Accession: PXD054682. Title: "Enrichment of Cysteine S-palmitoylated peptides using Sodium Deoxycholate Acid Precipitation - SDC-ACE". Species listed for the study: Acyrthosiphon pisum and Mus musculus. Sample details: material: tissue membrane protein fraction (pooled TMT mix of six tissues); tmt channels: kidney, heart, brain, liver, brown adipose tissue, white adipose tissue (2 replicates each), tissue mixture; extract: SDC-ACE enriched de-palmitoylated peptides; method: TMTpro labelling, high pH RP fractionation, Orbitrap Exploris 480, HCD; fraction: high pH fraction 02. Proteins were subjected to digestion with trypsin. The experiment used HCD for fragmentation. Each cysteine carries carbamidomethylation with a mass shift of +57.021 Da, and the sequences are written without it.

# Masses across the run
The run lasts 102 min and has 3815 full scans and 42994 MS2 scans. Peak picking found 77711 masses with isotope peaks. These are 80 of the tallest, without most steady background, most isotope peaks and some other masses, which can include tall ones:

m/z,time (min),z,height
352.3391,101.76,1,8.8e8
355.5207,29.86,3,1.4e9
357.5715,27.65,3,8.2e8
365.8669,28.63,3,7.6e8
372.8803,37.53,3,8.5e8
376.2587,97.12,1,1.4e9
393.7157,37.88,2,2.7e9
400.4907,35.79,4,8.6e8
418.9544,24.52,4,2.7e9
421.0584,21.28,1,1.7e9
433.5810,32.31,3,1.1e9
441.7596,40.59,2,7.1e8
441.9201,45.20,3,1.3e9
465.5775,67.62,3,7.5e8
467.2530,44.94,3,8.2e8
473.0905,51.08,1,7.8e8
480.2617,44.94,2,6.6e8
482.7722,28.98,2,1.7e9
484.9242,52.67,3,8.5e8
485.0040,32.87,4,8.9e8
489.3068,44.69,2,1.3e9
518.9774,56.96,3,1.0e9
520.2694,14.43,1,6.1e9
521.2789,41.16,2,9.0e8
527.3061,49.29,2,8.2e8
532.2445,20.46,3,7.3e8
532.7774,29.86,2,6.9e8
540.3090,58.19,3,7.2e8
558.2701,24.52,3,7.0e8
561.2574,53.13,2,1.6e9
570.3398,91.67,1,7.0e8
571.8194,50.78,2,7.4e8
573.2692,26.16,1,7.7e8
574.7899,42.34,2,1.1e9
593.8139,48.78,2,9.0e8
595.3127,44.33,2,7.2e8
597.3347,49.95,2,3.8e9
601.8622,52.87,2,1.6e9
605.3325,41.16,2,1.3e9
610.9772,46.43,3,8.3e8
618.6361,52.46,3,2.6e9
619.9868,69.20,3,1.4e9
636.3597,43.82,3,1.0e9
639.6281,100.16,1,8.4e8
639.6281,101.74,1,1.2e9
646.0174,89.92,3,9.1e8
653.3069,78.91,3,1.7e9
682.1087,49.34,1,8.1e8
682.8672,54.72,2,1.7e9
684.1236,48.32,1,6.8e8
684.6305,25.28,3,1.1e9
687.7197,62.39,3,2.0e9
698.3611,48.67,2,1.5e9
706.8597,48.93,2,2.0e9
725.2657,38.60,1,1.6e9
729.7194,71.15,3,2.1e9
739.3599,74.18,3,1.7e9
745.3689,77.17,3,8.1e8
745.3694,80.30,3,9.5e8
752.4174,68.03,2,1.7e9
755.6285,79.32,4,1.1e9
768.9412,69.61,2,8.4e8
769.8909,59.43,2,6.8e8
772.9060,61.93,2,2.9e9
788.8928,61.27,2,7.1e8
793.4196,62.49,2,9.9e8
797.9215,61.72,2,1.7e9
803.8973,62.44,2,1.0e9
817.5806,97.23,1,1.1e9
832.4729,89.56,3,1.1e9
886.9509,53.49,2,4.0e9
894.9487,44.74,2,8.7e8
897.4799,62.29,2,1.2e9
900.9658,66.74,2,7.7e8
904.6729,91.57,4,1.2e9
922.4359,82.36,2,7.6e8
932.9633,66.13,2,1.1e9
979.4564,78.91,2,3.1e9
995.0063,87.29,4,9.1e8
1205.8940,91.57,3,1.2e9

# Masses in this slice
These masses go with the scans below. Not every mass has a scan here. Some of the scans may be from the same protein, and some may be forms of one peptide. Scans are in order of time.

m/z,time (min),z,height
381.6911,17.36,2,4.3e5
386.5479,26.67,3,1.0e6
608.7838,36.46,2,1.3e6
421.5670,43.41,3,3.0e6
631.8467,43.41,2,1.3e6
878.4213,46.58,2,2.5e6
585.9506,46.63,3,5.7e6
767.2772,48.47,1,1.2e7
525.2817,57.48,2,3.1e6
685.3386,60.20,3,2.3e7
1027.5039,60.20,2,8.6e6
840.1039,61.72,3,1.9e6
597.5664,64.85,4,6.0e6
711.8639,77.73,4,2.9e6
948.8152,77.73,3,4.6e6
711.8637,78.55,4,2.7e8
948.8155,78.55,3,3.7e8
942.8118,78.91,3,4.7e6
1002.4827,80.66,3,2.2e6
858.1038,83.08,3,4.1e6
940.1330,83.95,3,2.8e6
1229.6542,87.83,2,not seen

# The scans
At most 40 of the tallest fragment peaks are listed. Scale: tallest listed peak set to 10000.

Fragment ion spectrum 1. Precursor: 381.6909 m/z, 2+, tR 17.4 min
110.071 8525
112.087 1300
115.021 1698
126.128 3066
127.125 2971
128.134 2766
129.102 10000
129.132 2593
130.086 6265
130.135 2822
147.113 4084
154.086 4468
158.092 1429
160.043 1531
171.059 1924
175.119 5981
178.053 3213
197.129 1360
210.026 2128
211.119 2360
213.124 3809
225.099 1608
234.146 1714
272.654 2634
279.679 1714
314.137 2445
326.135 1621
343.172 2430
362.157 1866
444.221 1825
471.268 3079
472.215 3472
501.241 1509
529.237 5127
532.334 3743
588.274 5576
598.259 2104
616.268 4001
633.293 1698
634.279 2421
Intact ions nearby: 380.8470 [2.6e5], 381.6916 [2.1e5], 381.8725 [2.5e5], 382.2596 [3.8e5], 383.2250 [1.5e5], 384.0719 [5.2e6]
Matched peaks:
112.087,immonium R-NH3
129.102,y1-H2O
130.086,y1-NH3
147.113,y1
211.119,b2-NH3
234.146,y2
343.172,b3
444.221,a4
472.215,b4
501.241,a5
529.237,b5
588.274,a6
598.259,b6-H2O
616.268,b6
Peptide: ARDEGSK, 95%

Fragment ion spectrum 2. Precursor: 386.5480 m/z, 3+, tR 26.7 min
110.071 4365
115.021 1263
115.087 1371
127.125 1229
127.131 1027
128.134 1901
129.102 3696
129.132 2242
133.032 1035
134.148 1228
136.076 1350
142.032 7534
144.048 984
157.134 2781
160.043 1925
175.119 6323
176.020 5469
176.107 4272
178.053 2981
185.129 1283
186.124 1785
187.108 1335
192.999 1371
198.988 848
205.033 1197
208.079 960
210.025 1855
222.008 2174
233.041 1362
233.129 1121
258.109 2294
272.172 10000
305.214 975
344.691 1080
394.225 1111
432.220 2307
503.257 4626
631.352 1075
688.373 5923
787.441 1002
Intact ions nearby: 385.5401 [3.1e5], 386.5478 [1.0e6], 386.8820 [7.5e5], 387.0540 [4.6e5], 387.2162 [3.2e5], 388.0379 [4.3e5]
Matched peaks:
157.134,a2
175.119,y1
185.129,b2
258.109,int(AAD)
344.691,y7^2
394.225,y8^2
432.220,y4
503.257,y5
631.352,y6
688.373,y7
787.441,y8
Peptide: LAADVGKAGAER, 99%

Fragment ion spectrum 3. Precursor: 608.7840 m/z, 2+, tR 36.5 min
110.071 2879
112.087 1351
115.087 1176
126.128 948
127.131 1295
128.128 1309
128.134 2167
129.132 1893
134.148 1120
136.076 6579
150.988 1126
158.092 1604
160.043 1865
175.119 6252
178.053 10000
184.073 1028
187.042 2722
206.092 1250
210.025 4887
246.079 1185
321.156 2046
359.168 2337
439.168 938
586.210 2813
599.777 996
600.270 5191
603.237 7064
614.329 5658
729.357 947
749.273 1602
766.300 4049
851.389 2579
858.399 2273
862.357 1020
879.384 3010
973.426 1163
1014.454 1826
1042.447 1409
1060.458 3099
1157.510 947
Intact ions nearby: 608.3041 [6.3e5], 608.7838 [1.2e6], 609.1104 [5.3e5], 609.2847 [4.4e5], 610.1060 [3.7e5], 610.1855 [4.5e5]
Matched peaks:
112.087,immonium R-NH3
136.076,immonium Y
158.092,y1-NH3
175.119,y1
321.156,y2-NH3
359.168,b3
586.210,b5-NH3
599.777,precursor-H2O^2
600.270,precursor-NH3^2
603.237,b5
614.329,y4
729.357,y5
749.273,b6-NH3
766.300,b6
851.389,a7
858.399,y6
862.357,b7-NH3
879.384,b7
973.426,y7
1014.454,a8
1042.447,b8
1060.458,y8
Peptide: RSDEDYLYR, 99%

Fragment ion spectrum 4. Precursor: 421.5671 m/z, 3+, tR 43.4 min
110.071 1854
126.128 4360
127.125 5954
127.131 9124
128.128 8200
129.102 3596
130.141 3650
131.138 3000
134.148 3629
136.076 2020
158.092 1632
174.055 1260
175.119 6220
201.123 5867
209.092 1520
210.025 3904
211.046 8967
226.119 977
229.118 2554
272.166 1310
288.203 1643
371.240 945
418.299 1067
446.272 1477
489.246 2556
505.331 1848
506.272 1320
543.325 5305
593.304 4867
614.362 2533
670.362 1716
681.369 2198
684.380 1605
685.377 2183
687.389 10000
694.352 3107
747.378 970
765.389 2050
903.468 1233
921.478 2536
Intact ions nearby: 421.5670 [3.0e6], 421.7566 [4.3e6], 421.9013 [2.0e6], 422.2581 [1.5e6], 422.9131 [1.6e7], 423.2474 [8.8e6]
Matched peaks:
158.092,y1-NH3
175.119,y1
288.203,y2
489.246,y3-NH3
506.272,y3
593.304,y4
694.352,y5
747.378,y6-H2O
765.389,y6
903.468,y8-H2O
921.478,y8
Peptide: VNKGVATSW(+31.99)LR, 90%

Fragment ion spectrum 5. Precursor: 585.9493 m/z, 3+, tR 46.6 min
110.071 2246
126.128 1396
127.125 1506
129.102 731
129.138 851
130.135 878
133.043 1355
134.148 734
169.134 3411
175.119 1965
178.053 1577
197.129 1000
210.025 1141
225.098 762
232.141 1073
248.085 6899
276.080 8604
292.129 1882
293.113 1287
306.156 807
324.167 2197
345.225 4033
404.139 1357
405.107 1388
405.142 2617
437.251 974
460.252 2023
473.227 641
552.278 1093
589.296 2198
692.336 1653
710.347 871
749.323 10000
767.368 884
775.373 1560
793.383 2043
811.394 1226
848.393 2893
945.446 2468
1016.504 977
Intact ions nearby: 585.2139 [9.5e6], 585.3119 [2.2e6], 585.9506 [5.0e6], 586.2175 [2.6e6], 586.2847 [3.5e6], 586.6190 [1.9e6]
Matched peaks:
110.071,immonium H
133.043,immonium C(cam)
169.134,int(PV-CO)
175.119,y1
197.129,int(PV)
225.098,int(SH)
232.141,y2
306.156,b3-H2O
324.167,b3
345.225,y3
405.107,int(CED)
437.251,b4
460.252,y4
473.227,y8^2
552.278,b5
589.296,y5
692.336,b7-H2O
710.347,b7
749.323,y6
793.383,b8-H2O
811.394,b8
848.393,y7
945.446,y8
Peptide: VSHLDGTTPVCEDIGR, 99%

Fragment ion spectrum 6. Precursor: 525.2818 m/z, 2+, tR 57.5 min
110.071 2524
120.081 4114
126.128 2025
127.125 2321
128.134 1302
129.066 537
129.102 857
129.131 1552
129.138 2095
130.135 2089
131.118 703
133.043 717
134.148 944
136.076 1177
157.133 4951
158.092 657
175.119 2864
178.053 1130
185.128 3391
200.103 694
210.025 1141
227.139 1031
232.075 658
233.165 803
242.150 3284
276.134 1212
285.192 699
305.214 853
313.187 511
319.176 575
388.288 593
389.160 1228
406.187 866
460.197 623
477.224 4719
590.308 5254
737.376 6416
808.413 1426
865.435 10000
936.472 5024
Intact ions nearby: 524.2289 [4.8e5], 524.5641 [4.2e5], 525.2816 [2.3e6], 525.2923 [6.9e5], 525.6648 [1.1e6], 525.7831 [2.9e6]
Matched peaks:
120.081,immonium F
129.066,int(AG)
133.043,immonium C(cam)
157.133,a2
158.092,y1-NH3
175.119,y1
185.128,b2
200.103,int(AGA)
232.075,int(AC)
242.150,b3
276.134,int(GAF)
285.192,a4
313.187,b4
389.160,y3-NH3
406.187,y3
460.197,y4-NH3
477.224,y4
590.308,y5
737.376,y6
808.413,y7
865.435,y8
936.472,y9
Peptide: LAGAFLACAR, 99%

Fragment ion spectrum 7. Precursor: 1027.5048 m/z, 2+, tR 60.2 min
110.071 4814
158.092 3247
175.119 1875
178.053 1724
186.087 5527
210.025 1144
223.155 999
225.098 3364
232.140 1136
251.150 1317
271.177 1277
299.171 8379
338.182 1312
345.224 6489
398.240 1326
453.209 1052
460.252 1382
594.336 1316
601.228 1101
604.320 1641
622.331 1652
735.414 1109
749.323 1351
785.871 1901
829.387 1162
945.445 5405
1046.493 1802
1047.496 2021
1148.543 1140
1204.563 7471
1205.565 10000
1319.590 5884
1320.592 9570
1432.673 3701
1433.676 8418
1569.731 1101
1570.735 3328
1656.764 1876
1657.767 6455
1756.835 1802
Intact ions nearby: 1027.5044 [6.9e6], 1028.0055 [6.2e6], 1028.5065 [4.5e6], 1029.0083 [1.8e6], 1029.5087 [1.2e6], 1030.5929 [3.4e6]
Relative to scan 5, this peptide measures about 298.17 Da heavier. The peaks in common include scan 5's y1, y2, y3, y4, y6 and y8. Shifted by that mass: scan 5's b3 to 622.331 (b6 here), b4 to 735.414 (b7 here).
Matched peaks:
110.071,immonium H
158.092,a2
175.119,y1
186.087,b2
223.155,int(HL-CO)
225.098,int(SH)
232.140,y2
251.150,int(HL)
271.177,a3
299.171,b3
338.182,int(SHL)
345.224,y3
398.240,b4
453.209,int(SHLD)
460.252,y4
594.336,a6
601.228,int(PVCED)
604.320,b6-H2O
622.331,b6
735.414,b7
749.323,y6
945.445,y8
1046.493,y9
1047.496,y9 13C
1204.563,y11
1205.565,y11 13C
1319.590,y12
1432.673,y13
1569.731,y14
1656.764,y15
Peptide: NALVSHLDGTTPVCEDIGR, 99%

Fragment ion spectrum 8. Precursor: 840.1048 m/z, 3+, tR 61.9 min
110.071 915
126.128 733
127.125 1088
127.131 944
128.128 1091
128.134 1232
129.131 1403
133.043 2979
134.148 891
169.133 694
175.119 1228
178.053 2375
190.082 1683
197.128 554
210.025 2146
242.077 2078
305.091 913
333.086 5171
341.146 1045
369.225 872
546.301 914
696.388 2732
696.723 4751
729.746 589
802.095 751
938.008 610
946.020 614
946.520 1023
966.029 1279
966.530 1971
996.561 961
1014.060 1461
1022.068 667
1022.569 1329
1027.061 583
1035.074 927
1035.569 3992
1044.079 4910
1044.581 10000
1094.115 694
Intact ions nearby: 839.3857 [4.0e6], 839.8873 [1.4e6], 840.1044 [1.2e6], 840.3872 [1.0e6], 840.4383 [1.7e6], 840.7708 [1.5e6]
Matched peaks:
133.043,immonium C(cam)
175.119,y1
305.091,a3
333.086,b3
369.225,y3
546.301,y10^2
946.020,y17^2
946.520,y17^2 13C
1035.074,y19-H2O^2
1035.569,y19-NH3^2
1044.079,y19^2
1044.581,y19^2 13C
Peptide: DGCVPVFQVRPTAPPTPSSRPPR, 90%

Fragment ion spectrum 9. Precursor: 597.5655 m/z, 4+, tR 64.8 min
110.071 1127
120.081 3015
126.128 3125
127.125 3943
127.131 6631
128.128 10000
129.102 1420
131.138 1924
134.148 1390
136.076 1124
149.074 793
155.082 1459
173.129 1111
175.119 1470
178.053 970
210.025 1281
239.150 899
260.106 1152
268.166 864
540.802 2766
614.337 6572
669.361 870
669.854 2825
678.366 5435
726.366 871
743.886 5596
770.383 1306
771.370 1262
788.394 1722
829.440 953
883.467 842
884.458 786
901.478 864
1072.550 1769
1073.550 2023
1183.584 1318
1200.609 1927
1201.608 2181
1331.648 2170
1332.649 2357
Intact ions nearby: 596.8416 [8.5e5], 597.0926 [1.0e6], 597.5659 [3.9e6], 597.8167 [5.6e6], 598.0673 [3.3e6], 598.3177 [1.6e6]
Matched peaks: no ion series assigned
Peptide: unidentified

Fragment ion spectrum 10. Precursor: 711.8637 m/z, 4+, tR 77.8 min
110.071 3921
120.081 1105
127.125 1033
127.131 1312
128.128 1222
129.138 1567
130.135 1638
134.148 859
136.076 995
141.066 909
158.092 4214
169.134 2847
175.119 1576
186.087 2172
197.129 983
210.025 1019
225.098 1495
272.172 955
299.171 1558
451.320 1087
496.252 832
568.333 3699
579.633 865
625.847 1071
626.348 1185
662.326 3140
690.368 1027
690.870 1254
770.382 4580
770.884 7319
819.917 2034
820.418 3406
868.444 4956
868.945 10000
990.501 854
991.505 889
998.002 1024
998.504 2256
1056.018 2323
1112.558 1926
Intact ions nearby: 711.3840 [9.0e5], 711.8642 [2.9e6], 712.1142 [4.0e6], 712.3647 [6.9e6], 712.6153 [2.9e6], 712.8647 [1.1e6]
Compared with scan 7, this peptide measures about 790.43 Da heavier. Recurring here: scan 7's b2, b3 and y1.
Matched peaks:
110.071,immonium H
136.076,immonium Y
158.092,a2
175.119,y1
186.087,b2
299.171,b3
496.252,y4
568.333,y10^2
625.847,y11^2
626.348,y11^2 13C
690.368,y12^2
690.870,y12^2 13C
770.382,y13^2
770.884,y13^2 13C
819.917,y14^2
820.418,y14^2 13C
868.444,y15^2
868.945,y15^2 13C
990.501,b10-H2O
991.505,b10-H2O 13C
998.002,y18^2
998.504,y18^2 13C
Peptide: NALVSHLDGTTPVCEDIGRSLLTYGR, 90%

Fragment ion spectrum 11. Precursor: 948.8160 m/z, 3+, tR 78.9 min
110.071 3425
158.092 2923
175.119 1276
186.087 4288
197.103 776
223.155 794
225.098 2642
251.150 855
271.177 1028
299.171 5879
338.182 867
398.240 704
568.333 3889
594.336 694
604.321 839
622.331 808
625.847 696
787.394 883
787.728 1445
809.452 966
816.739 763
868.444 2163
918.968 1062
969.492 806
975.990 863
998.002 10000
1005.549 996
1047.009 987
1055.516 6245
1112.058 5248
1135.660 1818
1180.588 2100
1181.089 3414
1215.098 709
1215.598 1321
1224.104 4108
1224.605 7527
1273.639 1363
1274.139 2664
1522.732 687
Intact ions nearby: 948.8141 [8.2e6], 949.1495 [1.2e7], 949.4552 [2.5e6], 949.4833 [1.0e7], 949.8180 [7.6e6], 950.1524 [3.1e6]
Same neutral mass as scan 10, at another charge. Recurring here: that scan's b2, b3, y1, y10^2, y11^2, y15^2 and y18^2.
Matched peaks:
110.071,immonium H
158.092,a2
175.119,y1
186.087,b2
197.103,int(SH-CO)
223.155,int(HL-CO)
225.098,int(SH)
251.150,int(HL)
271.177,a3
299.171,b3
338.182,int(SHL)
398.240,b4
568.333,y10^2
594.336,a6
604.321,b6-H2O
622.331,b6
625.847,y11^2
809.452,y7
868.444,y15^2
918.968,y16^2
969.492,y17^2
998.002,y18^2
1005.549,y9-NH3
1047.009,y19-NH3^2
1055.516,y19^2
1112.058,y20^2
1135.660,y10
1180.588,y21^2
1181.089,y21^2 13C
1215.098,y22-H2O^2
1215.598,y22-NH3^2
1224.104,y22^2
1224.605,y22^2 13C
1273.639,y23^2
1274.139,y23^2 13C
1522.732,y13-NH3
Peptide: NALVSHLDGTTPVCEDIGRSLLTYGR, 99%

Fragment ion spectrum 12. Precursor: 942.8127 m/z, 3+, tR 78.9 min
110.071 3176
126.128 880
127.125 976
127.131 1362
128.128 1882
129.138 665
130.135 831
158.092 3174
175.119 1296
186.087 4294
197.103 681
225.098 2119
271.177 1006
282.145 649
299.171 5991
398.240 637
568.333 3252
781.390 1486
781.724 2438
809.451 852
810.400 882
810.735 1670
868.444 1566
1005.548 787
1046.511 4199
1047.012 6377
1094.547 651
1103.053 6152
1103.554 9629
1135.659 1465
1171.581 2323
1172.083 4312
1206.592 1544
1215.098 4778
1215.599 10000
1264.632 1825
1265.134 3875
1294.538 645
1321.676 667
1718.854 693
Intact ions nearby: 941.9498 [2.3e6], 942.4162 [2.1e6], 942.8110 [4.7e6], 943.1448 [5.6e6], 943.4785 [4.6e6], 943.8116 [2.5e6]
Matched peaks:
110.071,immonium H
158.092,a2
175.119,y1
186.087,b2
197.103,int(SH-CO)
225.098,int(SH)
271.177,a3
282.145,b3-NH3
299.171,b3
398.240,b4
568.333,y10^2
809.451,y7
868.444,y15^2
1005.548,y9-NH3
1046.511,y19^2
1047.012,y19^2 13C
1094.547,y20-NH3^2
1103.053,y20^2
1103.554,y20^2 13C
1135.659,y10
1171.581,y21^2
1172.083,y21^2 13C
1206.592,y22-NH3^2
1215.098,y22^2
1215.599,y22^2 13C
1264.632,y23^2
1265.134,y23^2 13C
1718.854,y15-NH3
Peptide: NALVSHLDGTT(-18.01)PVCEDIGRSLLTYGR, 15% / NALVSHLDGT(-18.01)TPVCEDIGRSLLTYGR, 15% / NALVSHLD(-18.01)GTTPVCEDIGRSLLTYGR, 10%
Same sequence; the site is what is uncertain.

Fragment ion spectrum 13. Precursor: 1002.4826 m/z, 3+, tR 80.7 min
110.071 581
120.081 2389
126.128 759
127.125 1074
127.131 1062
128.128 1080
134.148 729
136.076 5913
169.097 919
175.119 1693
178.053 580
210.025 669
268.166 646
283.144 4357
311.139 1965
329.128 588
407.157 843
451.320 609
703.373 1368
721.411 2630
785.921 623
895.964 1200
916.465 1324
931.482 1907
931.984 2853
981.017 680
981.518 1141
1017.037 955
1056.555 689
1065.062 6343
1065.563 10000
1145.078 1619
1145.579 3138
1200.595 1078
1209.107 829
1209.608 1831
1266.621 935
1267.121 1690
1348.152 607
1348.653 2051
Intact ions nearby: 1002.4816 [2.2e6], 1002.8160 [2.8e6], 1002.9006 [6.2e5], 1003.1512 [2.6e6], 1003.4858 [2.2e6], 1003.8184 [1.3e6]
Matched peaks:
120.081,immonium F
136.076,immonium Y
169.097,int(PA)
175.119,y1
268.166,int(PAV)
283.144,a2
311.139,b2
329.128,int(CPA)
407.157,int(YDQ)
721.411,y5
785.921,y13^2
895.964,y15^2
916.465,y7-NH3
931.482,y16^2
931.984,y16^2 13C
981.017,y17^2
981.518,y17^2 13C
1056.555,y19-NH3^2
1065.062,y19^2
1065.563,y19^2 13C
1145.078,y20^2
1145.579,y20^2 13C
1200.595,y21-NH3^2
1209.107,y21^2
1209.608,y21^2 13C
1266.621,y22^2
1267.121,y22^2 13C
1348.152,y23^2
Peptide: YFYDQCPAVAGYGPIEQLPDYNRIR, 90%

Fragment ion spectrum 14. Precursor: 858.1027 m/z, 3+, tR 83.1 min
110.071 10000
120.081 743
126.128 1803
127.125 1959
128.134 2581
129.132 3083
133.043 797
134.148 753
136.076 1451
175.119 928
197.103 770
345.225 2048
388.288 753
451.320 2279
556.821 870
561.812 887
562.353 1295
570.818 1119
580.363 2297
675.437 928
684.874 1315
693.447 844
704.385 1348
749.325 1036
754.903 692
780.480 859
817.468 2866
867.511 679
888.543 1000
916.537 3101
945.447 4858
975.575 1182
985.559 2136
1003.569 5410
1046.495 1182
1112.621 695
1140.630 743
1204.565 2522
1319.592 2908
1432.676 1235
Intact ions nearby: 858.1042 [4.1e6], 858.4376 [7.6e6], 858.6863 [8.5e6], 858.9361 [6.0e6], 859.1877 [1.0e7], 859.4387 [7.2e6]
Matched peaks: no ion series assigned
Peptide: not identified

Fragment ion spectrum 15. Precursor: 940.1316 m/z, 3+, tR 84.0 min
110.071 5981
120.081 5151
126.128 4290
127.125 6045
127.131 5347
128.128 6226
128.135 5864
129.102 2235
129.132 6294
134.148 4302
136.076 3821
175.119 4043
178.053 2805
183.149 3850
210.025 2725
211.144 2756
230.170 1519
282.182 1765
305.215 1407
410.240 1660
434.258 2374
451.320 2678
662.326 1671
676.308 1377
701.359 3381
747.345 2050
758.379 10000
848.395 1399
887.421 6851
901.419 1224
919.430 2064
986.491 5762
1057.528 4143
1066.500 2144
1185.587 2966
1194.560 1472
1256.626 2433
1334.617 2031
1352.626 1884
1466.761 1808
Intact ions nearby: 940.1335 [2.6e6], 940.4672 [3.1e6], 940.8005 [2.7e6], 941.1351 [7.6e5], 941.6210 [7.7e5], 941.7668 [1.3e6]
Matched peaks:
110.071,immonium H
120.081,immonium F
136.076,immonium Y
175.119,y1
183.149,int(PL-CO)
211.144,int(PL)
282.182,int(PLA)
410.240,int(PLAQ)
676.308,b5
701.359,y6
747.345,b6
758.379,y7
848.395,b7
887.421,y8
901.419,b8-H2O
919.430,b8
986.491,y9
1057.528,y10
1066.500,b9
1185.587,y11
1194.560,b10
1256.626,y12
1334.617,b12-H2O
1352.626,b12
1466.761,y14
Peptide: FDYLHATAFQGTPLAQAVEGPSENVR, 99%

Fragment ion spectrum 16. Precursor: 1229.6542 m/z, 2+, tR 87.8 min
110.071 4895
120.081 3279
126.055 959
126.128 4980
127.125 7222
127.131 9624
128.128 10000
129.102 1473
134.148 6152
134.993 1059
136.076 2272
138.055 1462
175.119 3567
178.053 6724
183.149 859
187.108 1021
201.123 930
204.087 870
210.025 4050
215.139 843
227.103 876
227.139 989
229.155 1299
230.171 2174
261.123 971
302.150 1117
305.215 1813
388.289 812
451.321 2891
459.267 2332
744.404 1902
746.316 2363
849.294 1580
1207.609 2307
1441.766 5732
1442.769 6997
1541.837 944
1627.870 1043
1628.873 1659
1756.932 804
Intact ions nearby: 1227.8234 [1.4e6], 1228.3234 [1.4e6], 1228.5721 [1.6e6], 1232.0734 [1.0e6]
Matched peaks:
120.081,immonium F
175.119,y1
302.150,b3-H2O
459.267,y4
1441.766,y13
1442.769,y13 13C
1627.870,y15
1628.873,y15 13C
Peptide: ATFAQALQSVPETQVSILDNGLR, 55%

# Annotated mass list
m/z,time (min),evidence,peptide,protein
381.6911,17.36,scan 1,ARDEGSK,Slc25a5
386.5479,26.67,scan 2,LAADVGKAGAER,Slc25a5
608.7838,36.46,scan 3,RSDEDYLYR,Por
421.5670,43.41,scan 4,VNKGVATSW(+31.99)LR,Por
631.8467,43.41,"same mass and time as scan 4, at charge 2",VNKGVATSW(+31.99)LR,Por
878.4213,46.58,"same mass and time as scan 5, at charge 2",VSHLDGTTPVCEDIGR,Uqcrc1
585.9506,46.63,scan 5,VSHLDGTTPVCEDIGR,Uqcrc1
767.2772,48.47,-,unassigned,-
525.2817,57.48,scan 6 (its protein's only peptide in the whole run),LAGAFLACAR,Coq8b (rests on one peptide)
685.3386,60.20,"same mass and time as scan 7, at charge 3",NALVSHLDGTTPVCEDIGR,Uqcrc1
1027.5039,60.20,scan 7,NALVSHLDGTTPVCEDIGR,Uqcrc1
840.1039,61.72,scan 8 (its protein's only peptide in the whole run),DGCVPVFQVRPTAPPTPSSRPPR,Xkr4 (rests on one peptide)
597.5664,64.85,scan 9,unassigned,-
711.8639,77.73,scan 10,NALVSHLDGTTPVCEDIGRSLLTYGR,Uqcrc1
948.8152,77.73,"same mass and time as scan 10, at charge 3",NALVSHLDGTTPVCEDIGRSLLTYGR,Uqcrc1
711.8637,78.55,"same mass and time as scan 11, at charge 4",NALVSHLDGTTPVCEDIGRSLLTYGR,Uqcrc1
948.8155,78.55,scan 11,NALVSHLDGTTPVCEDIGRSLLTYGR,Uqcrc1
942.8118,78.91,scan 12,NALVSHLDGTT(-18.01)PVCEDIGRSLLTYGR (only a guess),"Uqcrc1, if the peptide is right"
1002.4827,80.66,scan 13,YFYDQCPAVAGYGPIEQLPDYNRIR,Uqcrc1
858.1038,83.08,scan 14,unassigned,-
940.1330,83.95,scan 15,FDYLHATAFQGTPLAQAVEGPSENVR,Uqcrc1
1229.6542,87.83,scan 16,ATFAQALQSVPETQVSILDNGLR (uncertain),"Uqcrc1, if the peptide is right"

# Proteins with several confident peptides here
- Scans 1 and 2: 2 peptides of ADP/ATP translocase 2 (Slc25a5, P51881). These scans cover residues 141-152 and 262-268 of its 298 residues.
- Scans 3 and 4: 2 peptides of NADPH--cytochrome P450 reductase (Por, P37040). These scans cover residues 485-495 and 568-576 of its 678 residues.
- Scans 5, 7, 10, 11, 13 and 15: 5 peptides of Cytochrome b-c1 complex subunit 1, mitochondrial (Uqcrc1, Q9CZ13). These scans cover residues 184-209, 397-422 and 448-472 of its 480 residues. Scans 12 and 16 may belong here too.